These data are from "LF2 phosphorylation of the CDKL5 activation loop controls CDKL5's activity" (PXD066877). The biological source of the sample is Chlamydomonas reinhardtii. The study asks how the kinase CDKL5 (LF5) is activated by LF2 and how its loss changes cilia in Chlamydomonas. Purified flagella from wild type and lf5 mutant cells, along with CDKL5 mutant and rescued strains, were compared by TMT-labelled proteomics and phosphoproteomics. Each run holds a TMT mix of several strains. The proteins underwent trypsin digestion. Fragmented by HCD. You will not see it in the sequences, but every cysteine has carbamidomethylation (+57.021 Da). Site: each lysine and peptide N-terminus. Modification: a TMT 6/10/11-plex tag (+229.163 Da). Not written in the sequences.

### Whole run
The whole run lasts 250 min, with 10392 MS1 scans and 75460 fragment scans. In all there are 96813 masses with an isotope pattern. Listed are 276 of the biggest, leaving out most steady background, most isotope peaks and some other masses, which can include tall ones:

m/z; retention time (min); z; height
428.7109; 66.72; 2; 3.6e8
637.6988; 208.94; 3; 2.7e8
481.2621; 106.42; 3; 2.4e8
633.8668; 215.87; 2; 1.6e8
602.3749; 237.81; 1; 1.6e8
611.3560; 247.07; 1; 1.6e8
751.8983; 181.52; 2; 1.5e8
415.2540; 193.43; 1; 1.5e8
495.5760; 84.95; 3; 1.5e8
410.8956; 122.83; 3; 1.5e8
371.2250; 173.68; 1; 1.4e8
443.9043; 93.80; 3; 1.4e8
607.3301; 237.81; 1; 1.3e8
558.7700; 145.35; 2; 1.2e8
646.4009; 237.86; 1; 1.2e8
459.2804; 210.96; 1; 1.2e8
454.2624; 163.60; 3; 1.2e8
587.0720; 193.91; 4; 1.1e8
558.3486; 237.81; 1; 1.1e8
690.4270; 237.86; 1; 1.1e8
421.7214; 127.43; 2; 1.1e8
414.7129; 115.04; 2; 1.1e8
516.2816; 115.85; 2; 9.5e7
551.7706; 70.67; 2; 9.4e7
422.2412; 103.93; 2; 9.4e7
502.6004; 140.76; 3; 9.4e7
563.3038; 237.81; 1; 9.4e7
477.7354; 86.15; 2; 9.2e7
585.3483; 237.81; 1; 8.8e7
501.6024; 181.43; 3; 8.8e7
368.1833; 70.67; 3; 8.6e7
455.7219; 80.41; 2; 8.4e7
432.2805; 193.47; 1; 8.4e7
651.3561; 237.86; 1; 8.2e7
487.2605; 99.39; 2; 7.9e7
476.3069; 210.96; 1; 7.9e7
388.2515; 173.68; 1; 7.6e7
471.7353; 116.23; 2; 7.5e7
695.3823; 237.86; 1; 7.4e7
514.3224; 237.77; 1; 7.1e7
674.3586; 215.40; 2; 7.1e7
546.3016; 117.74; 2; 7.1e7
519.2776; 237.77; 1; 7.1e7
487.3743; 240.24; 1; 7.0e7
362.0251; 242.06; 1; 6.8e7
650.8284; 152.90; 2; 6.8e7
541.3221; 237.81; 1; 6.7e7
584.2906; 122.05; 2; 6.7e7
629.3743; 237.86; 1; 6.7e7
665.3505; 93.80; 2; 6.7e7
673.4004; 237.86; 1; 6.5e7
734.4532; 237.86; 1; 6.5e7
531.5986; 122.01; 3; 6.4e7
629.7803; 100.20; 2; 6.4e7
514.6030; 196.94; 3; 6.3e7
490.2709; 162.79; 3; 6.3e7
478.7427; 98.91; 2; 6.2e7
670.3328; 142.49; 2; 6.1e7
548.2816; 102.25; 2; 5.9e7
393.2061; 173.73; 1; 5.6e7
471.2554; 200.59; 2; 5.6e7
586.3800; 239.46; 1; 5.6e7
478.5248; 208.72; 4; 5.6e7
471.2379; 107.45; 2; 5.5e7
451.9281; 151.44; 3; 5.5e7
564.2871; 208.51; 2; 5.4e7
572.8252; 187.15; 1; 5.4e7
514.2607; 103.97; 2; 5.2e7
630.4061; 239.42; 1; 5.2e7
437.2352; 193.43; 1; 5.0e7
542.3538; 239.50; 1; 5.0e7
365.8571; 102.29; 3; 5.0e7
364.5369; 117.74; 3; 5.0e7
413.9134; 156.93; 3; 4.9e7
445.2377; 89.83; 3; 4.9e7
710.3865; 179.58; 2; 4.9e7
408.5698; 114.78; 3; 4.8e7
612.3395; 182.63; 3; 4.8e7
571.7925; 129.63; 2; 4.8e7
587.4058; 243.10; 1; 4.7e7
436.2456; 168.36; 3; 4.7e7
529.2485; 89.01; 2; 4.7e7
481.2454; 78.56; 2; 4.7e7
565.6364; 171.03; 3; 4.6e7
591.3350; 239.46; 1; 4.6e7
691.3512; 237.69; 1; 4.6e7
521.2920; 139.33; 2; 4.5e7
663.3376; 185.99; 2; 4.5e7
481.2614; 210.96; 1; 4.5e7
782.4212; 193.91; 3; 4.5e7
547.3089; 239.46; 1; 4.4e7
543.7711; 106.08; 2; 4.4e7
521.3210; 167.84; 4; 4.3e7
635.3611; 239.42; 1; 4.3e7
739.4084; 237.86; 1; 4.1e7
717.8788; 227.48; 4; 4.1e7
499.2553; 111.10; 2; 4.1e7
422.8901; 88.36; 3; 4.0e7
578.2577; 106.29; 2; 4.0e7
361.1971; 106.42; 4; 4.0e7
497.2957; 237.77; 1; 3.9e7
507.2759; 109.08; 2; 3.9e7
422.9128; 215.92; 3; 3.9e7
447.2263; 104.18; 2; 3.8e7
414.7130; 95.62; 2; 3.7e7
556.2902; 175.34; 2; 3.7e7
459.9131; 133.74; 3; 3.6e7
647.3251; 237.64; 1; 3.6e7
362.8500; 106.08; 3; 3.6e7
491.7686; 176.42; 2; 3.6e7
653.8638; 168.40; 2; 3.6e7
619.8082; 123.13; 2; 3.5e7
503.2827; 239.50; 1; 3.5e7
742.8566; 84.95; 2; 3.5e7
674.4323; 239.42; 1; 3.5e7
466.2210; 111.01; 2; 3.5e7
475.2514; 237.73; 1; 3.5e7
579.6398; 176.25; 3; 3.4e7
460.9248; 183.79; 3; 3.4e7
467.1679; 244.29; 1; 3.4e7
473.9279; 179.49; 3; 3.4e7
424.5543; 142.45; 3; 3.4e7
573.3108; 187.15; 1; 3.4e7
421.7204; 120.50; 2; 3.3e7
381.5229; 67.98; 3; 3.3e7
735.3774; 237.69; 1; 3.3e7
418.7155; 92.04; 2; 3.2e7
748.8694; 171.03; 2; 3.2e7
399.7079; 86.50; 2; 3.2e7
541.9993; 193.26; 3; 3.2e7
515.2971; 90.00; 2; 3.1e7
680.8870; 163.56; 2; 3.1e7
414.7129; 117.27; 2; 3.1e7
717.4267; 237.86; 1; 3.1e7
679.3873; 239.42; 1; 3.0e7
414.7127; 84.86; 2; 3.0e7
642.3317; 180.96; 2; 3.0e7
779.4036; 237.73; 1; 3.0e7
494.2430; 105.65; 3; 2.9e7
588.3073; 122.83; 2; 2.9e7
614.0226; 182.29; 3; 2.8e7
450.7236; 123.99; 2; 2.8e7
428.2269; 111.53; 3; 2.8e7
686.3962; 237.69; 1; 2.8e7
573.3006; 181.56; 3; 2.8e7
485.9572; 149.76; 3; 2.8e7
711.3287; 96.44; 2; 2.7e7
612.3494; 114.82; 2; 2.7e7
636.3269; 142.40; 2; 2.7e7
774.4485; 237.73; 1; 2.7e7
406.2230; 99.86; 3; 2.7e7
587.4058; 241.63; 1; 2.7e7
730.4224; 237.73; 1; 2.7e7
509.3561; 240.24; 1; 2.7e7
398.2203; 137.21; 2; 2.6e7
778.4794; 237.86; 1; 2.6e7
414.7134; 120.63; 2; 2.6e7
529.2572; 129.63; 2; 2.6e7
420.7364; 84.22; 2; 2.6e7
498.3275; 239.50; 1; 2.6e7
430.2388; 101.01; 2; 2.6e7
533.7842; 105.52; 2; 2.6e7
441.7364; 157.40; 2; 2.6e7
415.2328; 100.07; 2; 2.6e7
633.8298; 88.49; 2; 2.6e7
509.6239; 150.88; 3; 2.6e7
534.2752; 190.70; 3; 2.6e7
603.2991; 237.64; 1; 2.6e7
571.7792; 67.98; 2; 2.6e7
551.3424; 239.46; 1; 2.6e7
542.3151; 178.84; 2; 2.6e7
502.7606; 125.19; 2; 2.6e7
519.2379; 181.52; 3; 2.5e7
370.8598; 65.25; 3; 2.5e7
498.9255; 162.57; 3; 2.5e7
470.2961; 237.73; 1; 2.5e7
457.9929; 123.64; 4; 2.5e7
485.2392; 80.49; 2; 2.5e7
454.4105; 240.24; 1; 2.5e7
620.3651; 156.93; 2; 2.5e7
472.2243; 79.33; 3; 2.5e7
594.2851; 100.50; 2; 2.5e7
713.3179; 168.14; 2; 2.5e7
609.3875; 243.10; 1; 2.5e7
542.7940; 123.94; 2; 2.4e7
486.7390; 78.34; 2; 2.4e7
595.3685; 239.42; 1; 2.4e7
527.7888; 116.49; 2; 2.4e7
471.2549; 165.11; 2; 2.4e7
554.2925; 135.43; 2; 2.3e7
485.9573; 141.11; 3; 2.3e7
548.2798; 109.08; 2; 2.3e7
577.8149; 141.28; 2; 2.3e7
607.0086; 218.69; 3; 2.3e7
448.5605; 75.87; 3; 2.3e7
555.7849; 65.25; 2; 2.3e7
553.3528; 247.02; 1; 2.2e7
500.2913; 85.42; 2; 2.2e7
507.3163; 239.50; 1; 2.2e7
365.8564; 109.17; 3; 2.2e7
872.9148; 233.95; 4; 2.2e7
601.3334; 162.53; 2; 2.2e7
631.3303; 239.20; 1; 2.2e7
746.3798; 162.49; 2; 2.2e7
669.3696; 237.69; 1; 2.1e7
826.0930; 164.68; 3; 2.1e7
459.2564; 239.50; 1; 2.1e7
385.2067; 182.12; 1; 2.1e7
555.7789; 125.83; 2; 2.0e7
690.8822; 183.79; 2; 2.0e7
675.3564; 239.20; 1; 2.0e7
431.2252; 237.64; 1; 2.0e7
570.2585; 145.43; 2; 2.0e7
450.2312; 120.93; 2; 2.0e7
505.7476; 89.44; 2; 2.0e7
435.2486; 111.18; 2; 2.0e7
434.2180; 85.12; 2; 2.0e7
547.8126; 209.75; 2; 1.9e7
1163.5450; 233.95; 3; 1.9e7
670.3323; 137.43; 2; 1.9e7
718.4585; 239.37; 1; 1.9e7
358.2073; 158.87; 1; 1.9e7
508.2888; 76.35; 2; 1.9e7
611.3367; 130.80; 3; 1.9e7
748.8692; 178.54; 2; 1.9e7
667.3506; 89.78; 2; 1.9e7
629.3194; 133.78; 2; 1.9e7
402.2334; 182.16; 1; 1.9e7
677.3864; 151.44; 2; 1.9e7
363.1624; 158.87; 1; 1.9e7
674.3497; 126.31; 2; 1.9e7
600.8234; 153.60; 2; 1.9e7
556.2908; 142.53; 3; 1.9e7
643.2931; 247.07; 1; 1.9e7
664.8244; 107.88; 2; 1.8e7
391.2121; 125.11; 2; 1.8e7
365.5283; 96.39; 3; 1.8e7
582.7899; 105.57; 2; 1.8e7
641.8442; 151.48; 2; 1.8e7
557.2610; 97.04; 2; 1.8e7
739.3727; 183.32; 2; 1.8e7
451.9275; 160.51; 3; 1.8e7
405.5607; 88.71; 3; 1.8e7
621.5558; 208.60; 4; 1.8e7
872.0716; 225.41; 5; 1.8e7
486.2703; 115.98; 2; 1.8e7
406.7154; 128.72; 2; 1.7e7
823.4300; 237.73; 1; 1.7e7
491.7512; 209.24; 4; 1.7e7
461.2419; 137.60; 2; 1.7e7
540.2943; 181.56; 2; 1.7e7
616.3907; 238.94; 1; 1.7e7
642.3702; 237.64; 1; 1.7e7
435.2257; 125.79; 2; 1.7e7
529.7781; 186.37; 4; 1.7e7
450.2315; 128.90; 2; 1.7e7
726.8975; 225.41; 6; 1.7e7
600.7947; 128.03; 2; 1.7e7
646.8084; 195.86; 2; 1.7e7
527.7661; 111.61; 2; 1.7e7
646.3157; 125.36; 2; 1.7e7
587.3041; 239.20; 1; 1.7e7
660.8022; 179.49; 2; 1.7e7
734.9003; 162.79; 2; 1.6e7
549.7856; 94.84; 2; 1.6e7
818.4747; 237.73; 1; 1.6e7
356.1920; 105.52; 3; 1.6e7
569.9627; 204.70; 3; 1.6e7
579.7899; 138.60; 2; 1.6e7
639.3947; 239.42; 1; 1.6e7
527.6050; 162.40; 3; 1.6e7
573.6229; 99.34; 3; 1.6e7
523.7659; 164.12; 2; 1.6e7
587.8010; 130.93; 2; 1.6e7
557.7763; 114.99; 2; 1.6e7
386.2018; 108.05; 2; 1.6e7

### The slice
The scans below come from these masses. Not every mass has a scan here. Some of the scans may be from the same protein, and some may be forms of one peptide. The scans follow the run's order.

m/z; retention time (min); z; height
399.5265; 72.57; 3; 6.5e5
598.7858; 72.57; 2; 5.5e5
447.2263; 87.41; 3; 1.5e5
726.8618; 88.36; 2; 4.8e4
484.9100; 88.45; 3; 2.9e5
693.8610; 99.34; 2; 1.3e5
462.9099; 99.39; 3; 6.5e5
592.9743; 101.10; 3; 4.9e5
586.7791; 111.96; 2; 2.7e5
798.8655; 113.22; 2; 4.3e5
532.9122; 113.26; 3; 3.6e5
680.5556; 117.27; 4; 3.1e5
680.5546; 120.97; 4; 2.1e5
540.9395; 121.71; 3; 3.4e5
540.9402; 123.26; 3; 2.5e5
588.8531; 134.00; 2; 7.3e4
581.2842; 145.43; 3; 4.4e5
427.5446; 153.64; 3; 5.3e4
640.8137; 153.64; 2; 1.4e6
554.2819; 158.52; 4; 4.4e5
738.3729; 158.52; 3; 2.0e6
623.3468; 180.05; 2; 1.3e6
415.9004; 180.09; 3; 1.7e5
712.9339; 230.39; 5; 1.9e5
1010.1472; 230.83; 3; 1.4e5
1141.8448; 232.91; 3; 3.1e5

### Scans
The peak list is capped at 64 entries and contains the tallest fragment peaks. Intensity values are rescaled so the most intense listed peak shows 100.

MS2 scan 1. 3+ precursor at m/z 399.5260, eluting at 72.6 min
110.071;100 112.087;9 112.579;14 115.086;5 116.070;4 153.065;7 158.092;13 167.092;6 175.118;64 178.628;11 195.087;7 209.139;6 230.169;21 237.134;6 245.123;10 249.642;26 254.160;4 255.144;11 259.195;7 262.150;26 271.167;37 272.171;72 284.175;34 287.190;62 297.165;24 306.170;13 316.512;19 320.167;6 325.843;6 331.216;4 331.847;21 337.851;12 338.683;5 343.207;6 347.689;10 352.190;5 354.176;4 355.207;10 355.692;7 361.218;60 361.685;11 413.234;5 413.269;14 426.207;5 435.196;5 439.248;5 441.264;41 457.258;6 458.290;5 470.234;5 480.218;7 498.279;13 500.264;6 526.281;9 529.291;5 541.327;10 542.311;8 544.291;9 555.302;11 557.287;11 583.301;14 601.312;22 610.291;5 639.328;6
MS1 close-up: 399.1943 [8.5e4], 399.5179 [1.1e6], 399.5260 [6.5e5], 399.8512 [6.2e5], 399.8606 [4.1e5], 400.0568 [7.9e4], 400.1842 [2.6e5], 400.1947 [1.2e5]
Interpretation: TS[Phospho]GSGHVSR
Conf.: leaning
Close rivals: TSGS[Phospho]GHVSR, doubtful
The doubt is over which residue is modified.
Ion assignments (best match): 110.071 is imm H, 112.087 is imm R-NH3, 158.092 is y1-NH3, 175.118 is y1, 230.169 is intact tag, 245.123 is y2-NH3, 249.642 is y4²⁺, 262.150 is y2, 331.216 is b1, 343.207 is y3-H2O, 361.218 is y3, 457.258 is b3-H3PO4, 498.279 is y4, 544.291 is b4-H3PO4, 555.302 is y5, 601.312 is b5-H3PO4

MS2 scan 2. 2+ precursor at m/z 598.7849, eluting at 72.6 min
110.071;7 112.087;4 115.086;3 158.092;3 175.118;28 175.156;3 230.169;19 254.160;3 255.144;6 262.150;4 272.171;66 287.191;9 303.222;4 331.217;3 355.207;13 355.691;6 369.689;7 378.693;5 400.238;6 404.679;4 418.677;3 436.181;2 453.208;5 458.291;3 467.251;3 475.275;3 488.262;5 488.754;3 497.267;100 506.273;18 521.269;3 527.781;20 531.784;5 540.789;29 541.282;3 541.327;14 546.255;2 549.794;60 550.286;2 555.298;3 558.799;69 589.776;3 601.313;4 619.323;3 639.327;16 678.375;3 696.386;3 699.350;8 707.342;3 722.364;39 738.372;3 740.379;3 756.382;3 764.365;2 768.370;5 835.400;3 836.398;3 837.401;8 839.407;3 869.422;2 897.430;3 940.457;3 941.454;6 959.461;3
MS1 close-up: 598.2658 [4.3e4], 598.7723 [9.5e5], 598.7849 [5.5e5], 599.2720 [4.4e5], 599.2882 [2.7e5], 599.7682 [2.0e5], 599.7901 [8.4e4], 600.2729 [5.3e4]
Interpretation: TS[Phospho]GSGHVSR
Conf.: fairly confident
Close rivals: TSGS[Phospho]GHVSR, doubtful
The doubt is over which residue is modified.
Ion assignments (best match): 110.071 is imm H, 112.087 is imm R-NH3, 158.092 is y1-NH3, 175.118 is y1, 230.169 is intact tag, 262.150 is y2, 303.222 is a1, 331.217 is b1, 369.689 is b6-H3PO4²⁺, 400.238 is b2-H3PO4, 418.677 is b6²⁺, 549.794 is p-H3PO4²⁺, 555.298 is y5, 589.776 is p-H2O²⁺, 601.313 is b5-H3PO4, 699.350 is y7, 738.372 is b6-H3PO4, 768.370 is y8-H3PO4

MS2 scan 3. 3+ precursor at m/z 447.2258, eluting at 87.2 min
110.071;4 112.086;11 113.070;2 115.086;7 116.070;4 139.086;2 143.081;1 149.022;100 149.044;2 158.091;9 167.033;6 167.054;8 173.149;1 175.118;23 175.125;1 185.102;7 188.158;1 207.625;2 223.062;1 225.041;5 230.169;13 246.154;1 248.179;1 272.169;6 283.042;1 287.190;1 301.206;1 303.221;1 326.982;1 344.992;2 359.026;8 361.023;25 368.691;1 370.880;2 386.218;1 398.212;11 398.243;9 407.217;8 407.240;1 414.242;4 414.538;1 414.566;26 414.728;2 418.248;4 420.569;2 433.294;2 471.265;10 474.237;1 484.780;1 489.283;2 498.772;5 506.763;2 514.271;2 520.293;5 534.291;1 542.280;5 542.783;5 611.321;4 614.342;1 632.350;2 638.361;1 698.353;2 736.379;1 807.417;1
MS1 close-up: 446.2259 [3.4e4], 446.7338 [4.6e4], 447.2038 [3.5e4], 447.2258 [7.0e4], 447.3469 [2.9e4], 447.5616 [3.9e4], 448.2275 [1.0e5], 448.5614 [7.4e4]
Interpretation: TSAGS[Phospho]RGPAAR
Conf.: tentative
Ion assignments: 112.086 is imm R-NH3, 158.091 is y1-NH3, 175.118 is y1, 207.625 is y4²⁺, 230.169 is intact tag, 246.154 is y2, 303.221 is a1, 386.218 is b6-H3PO4²⁺, 414.242 is y4, 414.566 is p-H3PO4³⁺, 414.728 is b7-H3PO4²⁺, 418.248 is b2, 471.265 is y5, 489.283 is b3, 498.772 is b9-H3PO4²⁺, 534.291 is b10-H3PO4²⁺

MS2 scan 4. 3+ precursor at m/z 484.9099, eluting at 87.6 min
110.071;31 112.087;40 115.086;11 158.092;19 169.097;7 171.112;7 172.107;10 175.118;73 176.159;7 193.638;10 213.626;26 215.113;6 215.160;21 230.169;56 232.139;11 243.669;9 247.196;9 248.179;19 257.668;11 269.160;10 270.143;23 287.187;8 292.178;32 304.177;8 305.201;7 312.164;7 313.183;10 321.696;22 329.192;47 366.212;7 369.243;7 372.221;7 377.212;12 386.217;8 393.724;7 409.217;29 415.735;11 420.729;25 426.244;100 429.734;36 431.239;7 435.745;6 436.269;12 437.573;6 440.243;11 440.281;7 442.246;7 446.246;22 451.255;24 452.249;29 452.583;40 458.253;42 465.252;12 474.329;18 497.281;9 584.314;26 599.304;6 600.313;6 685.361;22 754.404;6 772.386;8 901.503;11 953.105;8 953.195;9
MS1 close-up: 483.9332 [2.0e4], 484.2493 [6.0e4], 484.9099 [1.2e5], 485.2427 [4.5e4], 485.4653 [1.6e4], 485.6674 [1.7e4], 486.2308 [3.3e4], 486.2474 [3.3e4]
Interpretation: RAGS[Phospho]STSAPPGR
Conf.: confident
Ion assignments: 112.087 is imm R-NH3, 158.092 is y1-NH3, 169.097 is internal-AP, 175.118 is y1, 193.638 is b1²⁺, 213.626 is y4²⁺, 215.113 is y2-NH3, 230.169 is intact tag, 232.139 is y2, 257.668 is b3²⁺, 292.178 is b4-H3PO4²⁺, 312.164 is y3-NH3, 329.192 is y3, 386.217 is b6-H3PO4²⁺, 409.217 is y4-NH3, 426.244 is y4, 429.734 is b7-H3PO4²⁺, 440.281 is b2-NH3, 452.249 is p-H3PO4³⁺, 452.583 is p-H3PO4³⁺ iso1, 465.252 is b8-H3PO4²⁺, 497.281 is y5, 584.314 is y6, 685.361 is y7, 772.386 is y8

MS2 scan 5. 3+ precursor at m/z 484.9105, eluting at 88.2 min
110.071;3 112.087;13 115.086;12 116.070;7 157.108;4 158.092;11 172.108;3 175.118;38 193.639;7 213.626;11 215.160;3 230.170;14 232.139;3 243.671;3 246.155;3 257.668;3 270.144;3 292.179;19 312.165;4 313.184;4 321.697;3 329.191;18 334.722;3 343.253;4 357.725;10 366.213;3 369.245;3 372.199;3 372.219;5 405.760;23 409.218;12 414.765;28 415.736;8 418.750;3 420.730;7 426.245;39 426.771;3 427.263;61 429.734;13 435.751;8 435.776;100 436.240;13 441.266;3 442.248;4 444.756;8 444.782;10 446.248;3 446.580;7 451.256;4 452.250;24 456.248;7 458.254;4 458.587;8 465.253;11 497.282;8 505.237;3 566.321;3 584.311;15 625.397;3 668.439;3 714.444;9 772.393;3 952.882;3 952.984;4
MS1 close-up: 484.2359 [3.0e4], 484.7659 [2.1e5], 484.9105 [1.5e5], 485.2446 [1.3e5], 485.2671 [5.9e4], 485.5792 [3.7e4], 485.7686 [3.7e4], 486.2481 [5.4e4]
Same precursor as scan 4. The peaks in common include that scan's y1, y2, y3, y4, y4²⁺, y5, y6 and y8.
Interpretation: RAGS[Phospho]STSAPPGR
Conf.: confident
Ion assignments: 112.087 is imm R-NH3, 157.108 is y1-H2O, 158.092 is y1-NH3, 175.118 is y1, 193.639 is b1²⁺, 213.626 is y4²⁺, 230.170 is intact tag, 232.139 is y2, 257.668 is b3²⁺, 292.179 is b4-H3PO4²⁺, 312.165 is y3-NH3, 329.191 is y3, 409.218 is y4-NH3, 426.245 is y4, 429.734 is b7-H3PO4²⁺, 452.250 is p-H3PO4³⁺, 465.253 is b8-H3PO4²⁺, 497.282 is y5, 505.237 is b8-H2O²⁺, 584.311 is y6, 772.393 is y8

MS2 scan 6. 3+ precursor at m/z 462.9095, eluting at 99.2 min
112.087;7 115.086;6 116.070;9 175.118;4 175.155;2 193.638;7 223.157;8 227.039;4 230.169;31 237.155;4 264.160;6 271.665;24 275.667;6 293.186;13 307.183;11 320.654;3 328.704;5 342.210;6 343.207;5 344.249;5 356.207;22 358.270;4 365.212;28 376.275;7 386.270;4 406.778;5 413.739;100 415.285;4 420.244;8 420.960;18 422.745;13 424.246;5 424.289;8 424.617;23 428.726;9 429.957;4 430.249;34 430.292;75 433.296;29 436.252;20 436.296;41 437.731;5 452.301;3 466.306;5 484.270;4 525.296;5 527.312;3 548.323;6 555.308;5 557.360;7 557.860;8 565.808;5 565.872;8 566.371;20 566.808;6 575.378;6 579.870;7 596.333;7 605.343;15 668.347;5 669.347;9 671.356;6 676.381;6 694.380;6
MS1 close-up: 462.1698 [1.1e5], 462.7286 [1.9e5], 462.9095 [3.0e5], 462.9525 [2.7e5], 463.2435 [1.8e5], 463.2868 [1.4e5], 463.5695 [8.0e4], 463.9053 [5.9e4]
Interpretation: RSS[Phospho]AAGDGK
Conf.: fairly confident
Close rivals: RS[Phospho]SAAGDGK, doubtful
The doubt is over which residue is modified.
Ion assignments (best match): 112.087 is imm R-NH3, 193.638 is b1²⁺, 230.169 is intact tag, 237.155 is b2²⁺, 271.665 is b3-H3PO4²⁺, 307.183 is b4-H3PO4²⁺, 320.654 is b3²⁺, 376.275 is y1, 386.270 is b1, 415.285 is y2-H2O, 428.726 is b7-H3PO4²⁺, 430.249 is p-H3PO4³⁺, 433.296 is y2, 548.323 is y3, 605.343 is y4, 676.381 is y5

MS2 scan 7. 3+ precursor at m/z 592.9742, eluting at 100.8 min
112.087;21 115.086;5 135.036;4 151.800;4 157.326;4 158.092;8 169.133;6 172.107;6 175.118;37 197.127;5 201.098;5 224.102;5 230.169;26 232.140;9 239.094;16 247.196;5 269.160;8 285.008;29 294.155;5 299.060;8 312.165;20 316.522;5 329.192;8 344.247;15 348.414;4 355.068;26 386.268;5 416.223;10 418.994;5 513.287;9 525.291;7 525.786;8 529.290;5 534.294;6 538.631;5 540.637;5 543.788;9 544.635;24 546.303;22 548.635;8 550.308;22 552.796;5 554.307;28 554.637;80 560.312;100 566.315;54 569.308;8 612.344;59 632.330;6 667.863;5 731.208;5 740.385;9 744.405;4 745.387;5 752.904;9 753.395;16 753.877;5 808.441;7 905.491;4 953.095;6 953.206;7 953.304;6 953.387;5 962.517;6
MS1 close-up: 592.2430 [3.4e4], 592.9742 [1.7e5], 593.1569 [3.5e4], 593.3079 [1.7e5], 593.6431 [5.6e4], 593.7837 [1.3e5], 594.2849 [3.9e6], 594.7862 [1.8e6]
Interpretation: RSS[Phospho]SAGPGRPVSPGR
Conf.: tentative
Close rivals: RS[Phospho]SSAGPGRPVSPGR, tentative; RSSS[Phospho]AGPGRPVSPGR, doubtful
The doubt is over which residue is modified.
Ion assignments (best match): 112.087 is imm R-NH3, 158.092 is y1-NH3, 175.118 is y1, 230.169 is intact tag, 232.140 is y2, 312.165 is y3-NH3, 329.192 is y3, 386.268 is b1, 416.223 is y4, 534.294 is b9-H3PO4²⁺, 560.312 is p-H3PO4³⁺, 569.308 is y12²⁺, 612.344 is y6, 752.904 is b14-H3PO4²⁺, 808.441 is y8-NH3, 905.491 is y9-NH3, 962.517 is y10-NH3

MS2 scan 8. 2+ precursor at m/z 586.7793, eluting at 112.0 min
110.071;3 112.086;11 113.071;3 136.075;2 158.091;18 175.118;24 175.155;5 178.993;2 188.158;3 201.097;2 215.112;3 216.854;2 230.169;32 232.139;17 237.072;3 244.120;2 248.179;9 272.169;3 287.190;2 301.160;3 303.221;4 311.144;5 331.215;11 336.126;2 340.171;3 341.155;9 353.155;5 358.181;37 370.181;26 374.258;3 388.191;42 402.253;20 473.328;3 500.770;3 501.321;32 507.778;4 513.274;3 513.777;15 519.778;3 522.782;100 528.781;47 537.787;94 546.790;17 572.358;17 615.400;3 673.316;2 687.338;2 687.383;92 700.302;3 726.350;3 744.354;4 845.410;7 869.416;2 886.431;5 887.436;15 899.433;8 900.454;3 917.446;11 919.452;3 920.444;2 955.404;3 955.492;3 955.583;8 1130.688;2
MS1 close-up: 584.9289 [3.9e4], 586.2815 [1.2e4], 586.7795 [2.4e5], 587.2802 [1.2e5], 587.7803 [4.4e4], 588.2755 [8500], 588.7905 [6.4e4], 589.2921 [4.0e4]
Interpretation: TAVADSS[Phospho]GR
Conf.: fairly confident
Ion assignments: 112.086 is imm R-NH3, 158.091 is y1-NH3, 175.118 is y1, 215.112 is y2-NH3, 230.169 is intact tag, 232.139 is y2, 301.160 is y3-H3PO4, 303.221 is a1, 331.215 is b1, 374.258 is a2, 388.191 is y4-H3PO4, 402.253 is b2, 473.328 is a3, 501.321 is b3, 537.787 is p-H3PO4²⁺, 572.358 is b4, 673.316 is y7-H3PO4, 687.383 is b5, 744.354 is y8-H3PO4, 900.454 is b8-H3PO4

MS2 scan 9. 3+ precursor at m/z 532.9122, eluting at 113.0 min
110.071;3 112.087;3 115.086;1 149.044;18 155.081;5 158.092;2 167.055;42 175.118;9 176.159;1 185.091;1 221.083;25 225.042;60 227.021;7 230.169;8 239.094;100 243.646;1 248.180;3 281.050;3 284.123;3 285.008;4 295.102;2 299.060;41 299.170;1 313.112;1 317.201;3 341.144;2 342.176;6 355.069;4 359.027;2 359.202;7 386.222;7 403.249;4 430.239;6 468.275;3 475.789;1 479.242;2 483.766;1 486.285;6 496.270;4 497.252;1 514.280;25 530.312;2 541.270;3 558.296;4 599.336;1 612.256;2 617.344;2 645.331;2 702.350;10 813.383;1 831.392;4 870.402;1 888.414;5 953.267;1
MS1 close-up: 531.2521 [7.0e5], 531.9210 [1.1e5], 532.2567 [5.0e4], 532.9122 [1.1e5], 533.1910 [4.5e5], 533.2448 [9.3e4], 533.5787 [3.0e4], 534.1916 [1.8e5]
Interpretation: SS[Phospho]QPGEGSQAPSR
Conf.: confident
Ion assignments: 112.087 is imm R-NH3, 158.092 is y1-NH3, 175.118 is y1, 230.169 is intact tag, 284.123 is internal-PGE, 317.201 is b1, 341.144 is internal-PGEG, 342.176 is y3-NH3, 359.202 is y3, 386.222 is b2-H3PO4, 430.239 is y4, 514.280 is b3-H3PO4, 541.270 is y5-NH3, 558.296 is y5, 612.256 is b3, 645.331 is y6, 702.350 is y7, 813.383 is y8-H2O, 831.392 is y8, 870.402 is y9-H2O, 888.414 is y9

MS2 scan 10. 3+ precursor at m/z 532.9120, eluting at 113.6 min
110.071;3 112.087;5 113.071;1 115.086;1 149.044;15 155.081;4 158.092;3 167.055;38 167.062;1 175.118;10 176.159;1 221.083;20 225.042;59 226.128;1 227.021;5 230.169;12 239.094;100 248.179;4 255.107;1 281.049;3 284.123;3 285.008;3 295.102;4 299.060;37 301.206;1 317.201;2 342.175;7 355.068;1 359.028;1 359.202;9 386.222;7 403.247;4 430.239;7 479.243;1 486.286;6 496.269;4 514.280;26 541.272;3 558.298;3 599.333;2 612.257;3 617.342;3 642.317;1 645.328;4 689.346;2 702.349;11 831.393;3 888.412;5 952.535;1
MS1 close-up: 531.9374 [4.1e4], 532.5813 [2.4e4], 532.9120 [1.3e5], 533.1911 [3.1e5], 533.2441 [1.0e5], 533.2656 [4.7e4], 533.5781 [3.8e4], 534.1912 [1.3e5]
The same precursor as scan 9. The peaks in common include scan 9's y1, y3, y4, y5, y6, y7, y8 and y9.
Interpretation: SS[Phospho]QPGEGSQAPSR
Conf.: fairly confident
Ion assignments: 112.087 is imm R-NH3, 158.092 is y1-NH3, 175.118 is y1, 230.169 is intact tag, 284.123 is internal-PGE, 317.201 is b1, 342.175 is y3-NH3, 359.202 is y3, 386.222 is b2-H3PO4, 430.239 is y4, 514.280 is b3-H3PO4, 541.272 is y5-NH3, 558.298 is y5, 612.257 is b3, 645.328 is y6, 702.349 is y7, 831.393 is y8, 888.412 is y9

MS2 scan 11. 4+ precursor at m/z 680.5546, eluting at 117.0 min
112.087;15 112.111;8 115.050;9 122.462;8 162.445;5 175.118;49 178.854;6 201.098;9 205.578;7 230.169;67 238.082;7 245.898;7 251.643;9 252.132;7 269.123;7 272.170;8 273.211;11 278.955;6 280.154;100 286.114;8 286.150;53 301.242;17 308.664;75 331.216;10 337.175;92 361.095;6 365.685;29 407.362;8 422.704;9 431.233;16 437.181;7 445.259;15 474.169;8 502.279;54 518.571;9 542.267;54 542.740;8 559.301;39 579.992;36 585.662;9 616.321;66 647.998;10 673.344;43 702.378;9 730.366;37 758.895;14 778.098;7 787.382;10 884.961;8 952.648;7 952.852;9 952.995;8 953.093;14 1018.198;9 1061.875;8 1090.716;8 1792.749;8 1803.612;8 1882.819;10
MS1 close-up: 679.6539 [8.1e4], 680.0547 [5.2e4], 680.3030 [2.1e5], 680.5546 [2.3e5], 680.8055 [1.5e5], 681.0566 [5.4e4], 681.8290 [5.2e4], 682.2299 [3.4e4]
Interpretation: SAGGGGGGGGM[Oxidation]GIGMGTSGS[Phospho]GFGPVAPTR
Conf.: doubtful
Close rivals: SAGGGGGGGGM[Oxidation]GIGMGTS[Phospho]GSGFGPVAPTR, doubtful; SAGGGGGGGGM[Oxidation]GIGMGT[Phospho]SGSGFGPVAPTR, doubtful; SAGGGGGGGGM[Oxidation]GIGMGTSGSGFGPVAPT[Phospho]R, doubtful
The doubt is over which residue is modified.
Ion assignments (best match): 112.087 is imm R-NH3, 175.118 is y1, 230.169 is intact tag, 445.259 is b3, 502.279 is b4, 559.301 is b5, 616.321 is b6, 673.344 is b7, 730.366 is b8, 787.382 is b9

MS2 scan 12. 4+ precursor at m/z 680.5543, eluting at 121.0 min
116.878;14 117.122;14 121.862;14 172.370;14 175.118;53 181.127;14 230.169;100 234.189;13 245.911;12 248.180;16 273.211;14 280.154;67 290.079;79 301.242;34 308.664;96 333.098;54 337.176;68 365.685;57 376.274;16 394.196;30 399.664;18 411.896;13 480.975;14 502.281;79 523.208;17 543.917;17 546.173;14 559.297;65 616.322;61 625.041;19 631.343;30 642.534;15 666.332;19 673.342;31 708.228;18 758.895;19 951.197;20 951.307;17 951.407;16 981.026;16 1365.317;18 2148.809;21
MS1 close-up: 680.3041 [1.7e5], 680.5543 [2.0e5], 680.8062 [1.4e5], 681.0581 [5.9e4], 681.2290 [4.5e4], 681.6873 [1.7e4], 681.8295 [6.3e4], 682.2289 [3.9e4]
Interpretation: SAGGGGGGGGM[Oxidation]GIGMGTSGS[Phospho]GFGPVAPTR
Conf.: doubtful
Close rivals: SAGGGGGGGGM[Oxidation]GIGMGTS[Phospho]GSGFGPVAPTR, doubtful; SAGGGGGGGGM[Oxidation]GIGMGT[Phospho]SGSGFGPVAPTR, doubtful; SAGGGGGGGGM[Oxidation]GIGMGTSGSGFGPVAPT[Phospho]R, doubtful
The doubt is over which residue is modified.
Ion assignments (best match): 175.118 is y1, 230.169 is intact tag, 502.281 is b4, 559.297 is b5, 616.322 is b6, 673.342 is b7

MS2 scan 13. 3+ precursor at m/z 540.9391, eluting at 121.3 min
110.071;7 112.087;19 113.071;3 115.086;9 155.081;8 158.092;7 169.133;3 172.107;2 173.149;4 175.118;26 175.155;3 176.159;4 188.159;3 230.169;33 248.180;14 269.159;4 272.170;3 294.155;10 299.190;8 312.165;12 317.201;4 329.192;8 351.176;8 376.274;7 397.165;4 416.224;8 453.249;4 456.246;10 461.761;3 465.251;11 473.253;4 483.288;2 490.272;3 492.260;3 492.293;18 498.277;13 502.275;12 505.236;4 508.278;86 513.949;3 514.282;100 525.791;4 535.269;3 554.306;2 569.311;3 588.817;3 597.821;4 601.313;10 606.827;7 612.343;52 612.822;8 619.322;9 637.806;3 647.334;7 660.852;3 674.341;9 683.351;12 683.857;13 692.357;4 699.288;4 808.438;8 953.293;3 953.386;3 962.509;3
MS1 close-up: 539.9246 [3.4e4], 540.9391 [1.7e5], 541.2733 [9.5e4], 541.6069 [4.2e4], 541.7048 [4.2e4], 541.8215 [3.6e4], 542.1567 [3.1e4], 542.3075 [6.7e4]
Interpretation: S[Phospho]SSAGPGRPVSPGR
Conf.: tentative
Close rivals: SS[Phospho]SAGPGRPVSPGR, doubtful; SSS[Phospho]AGPGRPVSPGR, doubtful
The doubt is over which residue is modified.
Ion assignments (best match): 112.087 is imm R-NH3, 155.081 is internal-GP, 158.092 is y1-NH3, 175.118 is y1, 230.169 is intact tag, 312.165 is y3-NH3, 329.192 is y3, 397.165 is b1, 416.224 is y4, 453.249 is y9-NH3²⁺, 456.246 is b8-H3PO4²⁺, 461.761 is y9²⁺, 473.253 is b3-H3PO4, 490.272 is y10²⁺, 505.236 is b8²⁺, 508.278 is p-H3PO4³⁺, 525.791 is y11²⁺, 535.269 is p-NH3³⁺, 554.306 is b10-H3PO4²⁺, 569.311 is y12²⁺, 597.821 is b11-H3PO4²⁺, 601.313 is b5-H3PO4, 612.343 is y6, 612.822 is y13²⁺, 637.806 is b11-H2O²⁺, 699.288 is b5, 808.438 is y8-NH3, 962.509 is y10-NH3

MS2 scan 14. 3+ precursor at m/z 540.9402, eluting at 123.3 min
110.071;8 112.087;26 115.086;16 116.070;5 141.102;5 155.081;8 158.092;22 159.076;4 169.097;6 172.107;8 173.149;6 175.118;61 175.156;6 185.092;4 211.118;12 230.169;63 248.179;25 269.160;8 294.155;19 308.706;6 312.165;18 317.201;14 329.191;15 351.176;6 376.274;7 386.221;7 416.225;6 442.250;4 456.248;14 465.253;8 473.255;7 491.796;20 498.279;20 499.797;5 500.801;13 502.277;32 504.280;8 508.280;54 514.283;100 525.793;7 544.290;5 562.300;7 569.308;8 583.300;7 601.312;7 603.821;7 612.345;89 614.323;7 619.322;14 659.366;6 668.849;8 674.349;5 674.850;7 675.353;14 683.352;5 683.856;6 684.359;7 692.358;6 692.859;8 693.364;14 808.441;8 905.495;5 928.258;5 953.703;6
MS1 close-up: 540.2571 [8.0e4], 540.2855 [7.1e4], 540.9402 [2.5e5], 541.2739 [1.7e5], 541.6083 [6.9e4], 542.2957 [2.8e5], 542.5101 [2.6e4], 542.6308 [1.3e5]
Interpretation: SS[Phospho]SAGPGRPVSPGR
Conf.: leaning
Close rivals: SSS[Phospho]AGPGRPVSPGR, doubtful
The doubt is over which residue is modified.
Ion assignments (best match): 112.087 is imm R-NH3, 158.092 is y1-NH3, 175.118 is y1, 230.169 is intact tag, 312.165 is y3-NH3, 317.201 is b1, 329.191 is y3, 386.221 is b2-H3PO4, 416.225 is y4, 456.248 is b8-H3PO4²⁺, 473.255 is b3-H3PO4, 508.280 is p-H3PO4³⁺, 525.793 is y11²⁺, 544.290 is b4-H3PO4, 569.308 is y12²⁺, 601.312 is b5-H3PO4, 603.821 is y13-H3PO4²⁺, 612.345 is y6, 808.441 is y8-NH3, 905.495 is y9-NH3

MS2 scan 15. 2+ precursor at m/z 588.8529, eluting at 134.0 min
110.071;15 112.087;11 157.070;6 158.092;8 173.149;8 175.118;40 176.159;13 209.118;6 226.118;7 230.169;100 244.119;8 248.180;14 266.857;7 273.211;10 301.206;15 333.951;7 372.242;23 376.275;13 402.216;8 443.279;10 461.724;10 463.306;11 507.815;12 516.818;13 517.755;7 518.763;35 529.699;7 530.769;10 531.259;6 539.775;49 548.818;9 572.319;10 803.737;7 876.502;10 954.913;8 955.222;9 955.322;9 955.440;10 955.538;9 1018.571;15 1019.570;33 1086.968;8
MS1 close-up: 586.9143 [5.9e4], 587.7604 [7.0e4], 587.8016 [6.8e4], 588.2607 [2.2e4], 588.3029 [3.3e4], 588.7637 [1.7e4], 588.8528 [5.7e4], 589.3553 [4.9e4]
Interpretation: AAAEAASK
Conf.: confident
Ion assignments: 230.169 is intact tag, 273.211 is a1, 301.206 is b1, 372.242 is b2, 376.275 is y1, 443.279 is b3, 463.306 is y2, 572.319 is b4, 876.502 is y7

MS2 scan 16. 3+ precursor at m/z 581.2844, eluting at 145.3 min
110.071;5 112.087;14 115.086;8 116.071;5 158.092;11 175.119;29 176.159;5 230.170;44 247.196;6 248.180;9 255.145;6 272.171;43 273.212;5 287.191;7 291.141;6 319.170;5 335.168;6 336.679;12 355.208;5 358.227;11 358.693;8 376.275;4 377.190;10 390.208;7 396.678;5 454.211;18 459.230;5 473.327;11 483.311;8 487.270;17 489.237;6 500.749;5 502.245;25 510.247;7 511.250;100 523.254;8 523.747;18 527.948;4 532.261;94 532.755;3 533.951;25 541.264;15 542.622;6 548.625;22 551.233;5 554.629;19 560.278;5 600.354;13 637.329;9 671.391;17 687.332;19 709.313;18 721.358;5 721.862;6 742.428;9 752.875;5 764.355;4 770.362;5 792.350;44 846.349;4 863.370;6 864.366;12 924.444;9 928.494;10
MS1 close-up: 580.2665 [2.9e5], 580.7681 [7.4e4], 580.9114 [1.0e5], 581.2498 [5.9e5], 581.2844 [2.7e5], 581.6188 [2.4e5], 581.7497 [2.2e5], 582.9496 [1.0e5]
Interpretation: QELAAADRTS[Phospho]AGSR
Conf.: leaning
Close rivals: QELAAADRT[Phospho]SAGSR, doubtful
The doubt is over which residue is modified.
Ion assignments (best match): 112.087 is imm R-NH3, 158.092 is y1-NH3, 175.119 is y1, 230.170 is intact tag, 319.170 is y3, 358.227 is b1, 358.693 is y7-H3PO4²⁺, 390.208 is y4, 459.230 is y5-H3PO4, 487.270 is b2, 548.625 is p-H3PO4³⁺, 560.278 is y6-H3PO4, 600.354 is b3, 671.391 is b4, 742.428 is b5, 928.494 is b7

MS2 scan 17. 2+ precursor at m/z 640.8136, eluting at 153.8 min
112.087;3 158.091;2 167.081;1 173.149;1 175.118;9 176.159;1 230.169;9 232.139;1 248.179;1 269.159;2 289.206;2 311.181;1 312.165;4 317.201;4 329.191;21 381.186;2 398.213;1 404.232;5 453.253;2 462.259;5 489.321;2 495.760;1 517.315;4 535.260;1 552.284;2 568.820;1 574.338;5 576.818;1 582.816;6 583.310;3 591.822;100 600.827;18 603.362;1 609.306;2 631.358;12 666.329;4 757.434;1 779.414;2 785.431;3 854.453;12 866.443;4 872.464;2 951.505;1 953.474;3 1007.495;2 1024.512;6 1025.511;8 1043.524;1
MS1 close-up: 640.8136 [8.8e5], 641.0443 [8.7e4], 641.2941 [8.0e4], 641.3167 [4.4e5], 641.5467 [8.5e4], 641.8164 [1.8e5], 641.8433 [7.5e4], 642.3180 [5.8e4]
Interpretation: SSLGGPGS[Phospho]PGR
Conf.: confident
Ion assignments: 112.087 is imm R-NH3, 158.091 is y1-NH3, 175.118 is y1, 230.169 is intact tag, 232.139 is y2, 289.206 is a1, 311.181 is y3-H2O, 312.165 is y3-NH3, 317.201 is b1, 329.191 is y3, 398.213 is y4-H3PO4, 404.232 is b2, 489.321 is a3, 517.315 is b3, 552.284 is y6-H3PO4, 574.338 is b4, 591.822 is p-H3PO4²⁺, 603.362 is a5, 609.306 is y7-H3PO4, 631.358 is b5, 666.329 is y8-H3PO4, 757.434 is a7, 779.414 is y9-H3PO4, 785.431 is b7, 854.453 is b8-H3PO4, 866.443 is y10-H3PO4, 951.505 is b9-H3PO4

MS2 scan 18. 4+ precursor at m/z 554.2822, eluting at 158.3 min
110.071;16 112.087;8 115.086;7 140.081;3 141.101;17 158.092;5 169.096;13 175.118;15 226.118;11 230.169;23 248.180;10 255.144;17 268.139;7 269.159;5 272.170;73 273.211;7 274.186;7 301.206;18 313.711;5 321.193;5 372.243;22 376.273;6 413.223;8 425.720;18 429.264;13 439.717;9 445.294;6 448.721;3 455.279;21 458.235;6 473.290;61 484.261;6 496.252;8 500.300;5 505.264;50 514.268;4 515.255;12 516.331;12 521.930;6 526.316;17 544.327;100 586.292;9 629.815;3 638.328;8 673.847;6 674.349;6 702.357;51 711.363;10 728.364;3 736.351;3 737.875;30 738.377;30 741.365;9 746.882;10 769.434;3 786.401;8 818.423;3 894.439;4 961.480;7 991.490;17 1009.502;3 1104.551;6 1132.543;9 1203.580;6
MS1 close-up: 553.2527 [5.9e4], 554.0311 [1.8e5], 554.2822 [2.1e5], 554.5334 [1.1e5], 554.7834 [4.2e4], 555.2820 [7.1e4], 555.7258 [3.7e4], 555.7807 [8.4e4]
Interpretation: AATAPAGAQRPPS[Phospho]AAAGGEPR picked at isotope +1
Conf.: confident
Ion assignments: 112.087 is imm R-NH3, 141.101 is internal-AP-CO, 158.092 is y1-NH3, 169.096 is internal-AP, 175.118 is y1, 226.118 is internal-PAG, 230.169 is intact tag, 255.144 is y2-NH3, 272.170 is y2, 273.211 is a1, 301.206 is b1, 372.243 is b2, 413.223 is internal-GAQR, 445.294 is a3, 455.279 is b3-H2O, 458.235 is y4, 473.290 is b3, 496.252 is y11-H3PO4²⁺, 515.255 is y5, 516.331 is a4, 526.316 is b4-H2O, 544.327 is b4, 586.292 is y6, 638.328 is y13-H3PO4²⁺, 673.847 is y14-H3PO4²⁺, 674.349 is y14-H3PO4²⁺ iso1, 702.357 is y15-H3PO4²⁺, 728.364 is y8, 737.875 is y16-H3PO4²⁺, 738.377 is y16-H3PO4²⁺ iso1, 769.434 is b7, 786.401 is y17-H3PO4²⁺, 894.439 is y10-H3PO4, 991.490 is y11-H3PO4

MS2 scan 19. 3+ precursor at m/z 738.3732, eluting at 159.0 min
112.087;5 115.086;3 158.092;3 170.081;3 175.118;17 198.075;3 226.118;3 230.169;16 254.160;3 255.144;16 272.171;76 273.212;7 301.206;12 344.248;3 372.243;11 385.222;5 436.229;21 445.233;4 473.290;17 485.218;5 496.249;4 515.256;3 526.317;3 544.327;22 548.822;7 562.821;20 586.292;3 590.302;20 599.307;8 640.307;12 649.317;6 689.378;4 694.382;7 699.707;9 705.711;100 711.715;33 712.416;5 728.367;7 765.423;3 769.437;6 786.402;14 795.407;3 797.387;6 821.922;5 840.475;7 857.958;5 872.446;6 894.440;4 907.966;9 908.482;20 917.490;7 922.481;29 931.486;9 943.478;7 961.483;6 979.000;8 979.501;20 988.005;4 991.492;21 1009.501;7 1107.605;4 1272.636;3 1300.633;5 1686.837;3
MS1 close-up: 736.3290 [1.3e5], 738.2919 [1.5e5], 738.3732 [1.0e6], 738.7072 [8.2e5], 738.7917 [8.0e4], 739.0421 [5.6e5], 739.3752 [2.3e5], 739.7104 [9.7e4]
Interpretation: AATAPAGAQRPPS[Phospho]AAAGGEPR
Conf.: confident
Ion assignments: 112.087 is imm R-NH3, 158.092 is y1-NH3, 175.118 is y1, 226.118 is internal-PAG, 230.169 is intact tag, 254.160 is y2-H2O, 255.144 is y2-NH3, 272.171 is y2, 273.212 is a1, 301.206 is b1, 344.248 is a2, 372.243 is b2, 473.290 is b3, 496.249 is y11-H3PO4²⁺, 515.256 is y5, 526.317 is b4-H2O, 544.327 is b4, 562.821 is b10²⁺, 586.292 is y6, 640.307 is y7-NH3, 694.382 is b13-H3PO4²⁺, 705.711 is p-H3PO4³⁺, 712.416 is b6, 728.367 is y8, 765.423 is b15-H3PO4²⁺, 769.437 is b7, 786.402 is y17-H3PO4²⁺, 797.387 is y9-H3PO4, 821.922 is y18-H3PO4²⁺, 840.475 is b8, 857.958 is b18-H3PO4²⁺, 872.446 is y19-H3PO4²⁺, 894.440 is y10-H3PO4, 907.966 is y20-H3PO4²⁺, 922.481 is b19-H3PO4²⁺, 991.492 is y11-H3PO4, 1107.605 is b10-NH3

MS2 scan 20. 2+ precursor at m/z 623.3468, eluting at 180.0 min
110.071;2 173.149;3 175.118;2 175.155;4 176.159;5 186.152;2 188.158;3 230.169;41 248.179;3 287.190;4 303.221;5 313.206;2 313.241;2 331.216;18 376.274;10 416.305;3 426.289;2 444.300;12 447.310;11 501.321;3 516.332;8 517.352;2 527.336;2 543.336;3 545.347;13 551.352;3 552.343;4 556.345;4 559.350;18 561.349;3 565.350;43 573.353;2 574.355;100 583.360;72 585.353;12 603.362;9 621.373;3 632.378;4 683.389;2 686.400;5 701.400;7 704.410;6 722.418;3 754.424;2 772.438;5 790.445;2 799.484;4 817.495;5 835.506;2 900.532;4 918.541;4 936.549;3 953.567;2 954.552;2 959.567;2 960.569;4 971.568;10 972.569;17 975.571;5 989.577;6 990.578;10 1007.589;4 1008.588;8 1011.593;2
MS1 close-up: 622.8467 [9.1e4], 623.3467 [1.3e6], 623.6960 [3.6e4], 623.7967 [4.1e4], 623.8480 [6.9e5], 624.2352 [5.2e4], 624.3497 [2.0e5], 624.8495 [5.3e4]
Interpretation: TLTSS[Phospho]AK
Conf.: confident
Ion assignments: 230.169 is intact tag, 303.221 is a1, 331.216 is b1, 376.274 is y1, 416.305 is a2, 426.289 is b2-H2O, 444.300 is b2, 447.310 is y2, 516.332 is y3-H3PO4, 517.352 is a3, 527.336 is b3-H2O, 545.347 is b3, 574.355 is p-H3PO4²⁺, 603.362 is y4-H3PO4, 632.378 is b4, 701.400 is b5-H3PO4, 704.410 is y5-H3PO4, 772.438 is b6-H3PO4, 817.495 is y6-H3PO4

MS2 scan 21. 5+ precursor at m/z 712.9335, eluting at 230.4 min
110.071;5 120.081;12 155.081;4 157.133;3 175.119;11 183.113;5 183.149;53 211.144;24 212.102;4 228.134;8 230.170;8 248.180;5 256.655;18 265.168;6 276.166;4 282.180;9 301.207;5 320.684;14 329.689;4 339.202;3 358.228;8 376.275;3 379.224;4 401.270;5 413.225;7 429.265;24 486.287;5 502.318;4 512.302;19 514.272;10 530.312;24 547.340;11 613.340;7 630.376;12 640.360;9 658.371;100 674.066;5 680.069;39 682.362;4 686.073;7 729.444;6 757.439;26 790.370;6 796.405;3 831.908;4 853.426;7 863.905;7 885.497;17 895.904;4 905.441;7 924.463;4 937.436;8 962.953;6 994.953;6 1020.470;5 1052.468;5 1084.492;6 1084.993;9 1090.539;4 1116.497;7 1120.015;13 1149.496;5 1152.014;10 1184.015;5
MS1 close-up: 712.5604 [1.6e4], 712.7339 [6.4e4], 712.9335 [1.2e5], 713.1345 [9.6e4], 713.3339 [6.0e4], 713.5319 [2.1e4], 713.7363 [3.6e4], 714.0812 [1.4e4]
Interpretation: LDAQ[Deamidated]AT[Phospho]ELGQLQEAM[Oxidation]GALREVMDAS[Phospho]LHTR
Conf.: doubtful
Ion assignments: 110.071 is imm H, 175.119 is y1, 230.170 is intact tag, 276.166 is y2, 413.225 is y3, 640.360 is b4-H2O, 658.371 is b4

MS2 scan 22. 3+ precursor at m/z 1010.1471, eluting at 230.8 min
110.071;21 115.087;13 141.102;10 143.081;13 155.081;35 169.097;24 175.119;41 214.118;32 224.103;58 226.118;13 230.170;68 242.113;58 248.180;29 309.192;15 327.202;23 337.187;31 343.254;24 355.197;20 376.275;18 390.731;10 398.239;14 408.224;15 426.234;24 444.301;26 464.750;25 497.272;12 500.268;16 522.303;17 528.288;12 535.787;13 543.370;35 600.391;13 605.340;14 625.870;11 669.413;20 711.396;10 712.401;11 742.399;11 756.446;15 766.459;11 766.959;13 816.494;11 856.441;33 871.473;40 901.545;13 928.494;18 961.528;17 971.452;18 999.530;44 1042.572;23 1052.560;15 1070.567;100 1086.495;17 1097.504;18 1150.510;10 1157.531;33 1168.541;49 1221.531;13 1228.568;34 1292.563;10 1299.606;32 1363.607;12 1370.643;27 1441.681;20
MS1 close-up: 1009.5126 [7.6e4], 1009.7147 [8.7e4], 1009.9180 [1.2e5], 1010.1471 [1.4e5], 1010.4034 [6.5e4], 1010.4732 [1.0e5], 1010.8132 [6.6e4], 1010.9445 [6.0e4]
Interpretation: LTVGSSNGAAPGS[Phospho]LAAAAADDNHM[Oxidation]YALR picked at isotope +2
Conf.: tentative
Close rivals: LTVGS[Phospho]SNGAAPGSLAAAAADDNHM[Oxidation]YALR picked at isotope +2, doubtful; LTVGSS[Phospho]NGAAPGSLAAAAADDNHM[Oxidation]YALR picked at isotope +2, doubtful
The doubt is over which residue is modified.
Ion assignments (best match): 110.071 is imm H, 175.119 is y1, 214.118 is internal-AAA, 226.118 is internal-APG, 230.170 is intact tag, 327.202 is internal-LAAA, 343.254 is b1, 444.301 is b2, 522.303 is y4, 543.370 is b3, 600.391 is b4, 605.340 is y5-CH4SO, 669.413 is b5-H2O, 742.399 is y6-CH4SO, 756.446 is b6-H2O, 856.441 is y7-CH4SO, 871.473 is b7-NH3, 928.494 is b8-NH3, 999.530 is b9-NH3, 1070.567 is b10-NH3, 1086.495 is y9-CH4SO, 1157.531 is y10-CH4SO, 1221.531 is y10, 1228.568 is y11-CH4SO, 1292.563 is y11, 1299.606 is y12-CH4SO, 1363.607 is y12, 1370.643 is y13-CH4SO, 1441.681 is y14-CH4SO

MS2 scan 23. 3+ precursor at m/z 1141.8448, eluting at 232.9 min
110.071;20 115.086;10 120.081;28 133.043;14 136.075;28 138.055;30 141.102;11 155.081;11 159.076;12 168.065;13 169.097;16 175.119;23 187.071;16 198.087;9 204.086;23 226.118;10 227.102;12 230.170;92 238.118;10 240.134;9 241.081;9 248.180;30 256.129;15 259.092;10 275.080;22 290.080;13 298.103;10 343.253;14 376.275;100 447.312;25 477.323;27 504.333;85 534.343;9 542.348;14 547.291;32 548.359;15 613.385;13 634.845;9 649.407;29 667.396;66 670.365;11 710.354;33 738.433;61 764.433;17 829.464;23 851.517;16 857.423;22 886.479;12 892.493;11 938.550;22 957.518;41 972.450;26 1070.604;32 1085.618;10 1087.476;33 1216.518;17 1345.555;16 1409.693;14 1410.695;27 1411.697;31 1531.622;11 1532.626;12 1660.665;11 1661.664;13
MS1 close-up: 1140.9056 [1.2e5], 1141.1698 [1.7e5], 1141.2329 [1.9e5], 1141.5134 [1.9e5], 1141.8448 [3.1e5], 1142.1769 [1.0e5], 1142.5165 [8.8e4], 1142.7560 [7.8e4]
Interpretation: STEYFDDEEGEELCNCEFSLAYGAK picked at isotope +2
Conf.: fairly confident
Ion assignments: 120.081 is imm F, 133.043 is imm C(cam), 136.075 is imm Y, 159.076 is internal-EG-CO, 187.071 is internal-EG, 230.170 is intact tag, 241.081 is internal-EE-H2O, 259.092 is internal-EE, 275.080 is internal-CN, 290.080 is internal-CE, 376.275 is y1, 447.312 is y2, 504.333 is y3, 547.291 is b3, 667.396 is y4, 710.354 is b4, 738.433 is y5, 851.517 is y6, 857.423 is b5, 938.550 is y7, 972.450 is b6, 1085.618 is y8, 1087.476 is b7, 1216.518 is b8, 1345.555 is b9, 1531.622 is b11, 1532.626 is b11 iso1, 1660.665 is b12, 1661.664 is b12 iso1

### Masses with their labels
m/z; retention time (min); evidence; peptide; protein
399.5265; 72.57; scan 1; TS[Phospho]GSGHVSR (site uncertain); Uncharacterized protein (A0A2K3DQB5)
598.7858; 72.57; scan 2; TS[Phospho]GSGHVSR (site uncertain); Uncharacterized protein (A0A2K3DQB5)
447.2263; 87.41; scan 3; TSAGS[Phospho]RGPAAR (uncertain); Cyclin-D1-binding protein 1-like N-terminal domain-containing protein (A8JF81), if the peptide is right
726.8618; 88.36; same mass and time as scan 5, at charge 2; RAGS[Phospho]STSAPPGR; Uncharacterized protein (A0A2K3DQB5)
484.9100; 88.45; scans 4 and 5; RAGS[Phospho]STSAPPGR; Uncharacterized protein (A0A2K3DQB5)
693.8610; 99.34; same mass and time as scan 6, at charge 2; RSS[Phospho]AAGDGK (site uncertain); Uncharacterized protein (A0A2K3DQB5)
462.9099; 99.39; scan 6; RSS[Phospho]AAGDGK (site uncertain); Uncharacterized protein (A0A2K3DQB5)
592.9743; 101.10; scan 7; RSS[Phospho]SAGPGRPVSPGR (site uncertain); Uncharacterized protein (A0A2K3DQB5)
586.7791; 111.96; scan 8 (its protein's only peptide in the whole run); TAVADSS[Phospho]GR; Ion transport domain-containing protein (A0A2K3D4R3) (rests on one peptide)
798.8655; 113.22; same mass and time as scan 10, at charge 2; SS[Phospho]QPGEGSQAPSR; Uncharacterized protein (A0A2K3DQB5)
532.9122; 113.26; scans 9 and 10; SS[Phospho]QPGEGSQAPSR; Uncharacterized protein (A0A2K3DQB5)
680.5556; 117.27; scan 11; SAGGGGGGGGM[Oxidation]GIGMGTSGS[Phospho]GFGPVAPTR (only a guess); Uncharacterized protein (A0A2K3DQB5), if the peptide is right
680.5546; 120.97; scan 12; SAGGGGGGGGM[Oxidation]GIGMGTSGS[Phospho]GFGPVAPTR (only a guess); Uncharacterized protein (A0A2K3DQB5), if the peptide is right
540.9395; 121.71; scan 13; S[Phospho]SSAGPGRPVSPGR (site uncertain); Uncharacterized protein (A0A2K3DQB5)
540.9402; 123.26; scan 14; SS[Phospho]SAGPGRPVSPGR (site uncertain); Uncharacterized protein (A0A2K3DQB5)
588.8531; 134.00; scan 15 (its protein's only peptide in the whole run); AAAEAASK; Elongation factor 3 (A8ISZ1) (rests on one peptide)
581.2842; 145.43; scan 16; QELAAADRTS[Phospho]AGSR (site uncertain); Cyclin-D1-binding protein 1-like N-terminal domain-containing protein (A8JF81)
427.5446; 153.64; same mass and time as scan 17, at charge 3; SSLGGPGS[Phospho]PGR; Uncharacterized protein (A0A2K3DQB5)
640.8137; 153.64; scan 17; SSLGGPGS[Phospho]PGR; Uncharacterized protein (A0A2K3DQB5)
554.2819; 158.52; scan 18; AATAPAGAQRPPS[Phospho]AAAGGEPR picked at isotope +1; Uncharacterized protein (A0A2K3DQB5)
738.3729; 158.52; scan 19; AATAPAGAQRPPS[Phospho]AAAGGEPR; Uncharacterized protein (A0A2K3DQB5)
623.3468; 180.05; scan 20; TLTSS[Phospho]AK; UspA domain-containing protein (A0A2K3DCA8)
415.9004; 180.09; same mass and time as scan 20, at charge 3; TLTSS[Phospho]AK; UspA domain-containing protein (A0A2K3DCA8)
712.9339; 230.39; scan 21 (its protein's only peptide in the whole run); LDAQ[Deamidated]AT[Phospho]ELGQLQEAM[Oxidation]GALREVMDAS[Phospho]LHTR (only a guess); Ion transport domain-containing protein (A0A2K3D4R3), if the peptide is right (rests on one peptide)
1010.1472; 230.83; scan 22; LTVGSSNGAAPGS[Phospho]LAAAAADDNHM[Oxidation]YALR picked at isotope +2 (site uncertain); Uncharacterized protein (A0A2K3DQB5)
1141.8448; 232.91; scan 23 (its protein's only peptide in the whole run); STEYFDDEEGEELCNCEFSLAYGAK picked at isotope +2; Elongation factor 3 (A8ISZ1) (rests on one peptide)

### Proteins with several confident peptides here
- Scans 1, 2, 4, 5, 6, 7, 9, 10, 13, 14, 17, 18, 19 and 22: 9 peptides of Uncharacterized protein (CHLRE_06g289600v5, A0A2K3DQB5). These scans cover residues 318-345, 467-477, 628-640, 1035-1043, 1092-1106, 1177-1185, 1497-1508 and 1776-1796 of its 1851 residues. Scans 11 and 12 may belong here too.
- Scans 15 and 23: 2 peptides of Elongation factor 3 (CHLRE_04g222700v5, A8ISZ1). These scans cover residues 120-127 and 433-457 of its 1053 residues.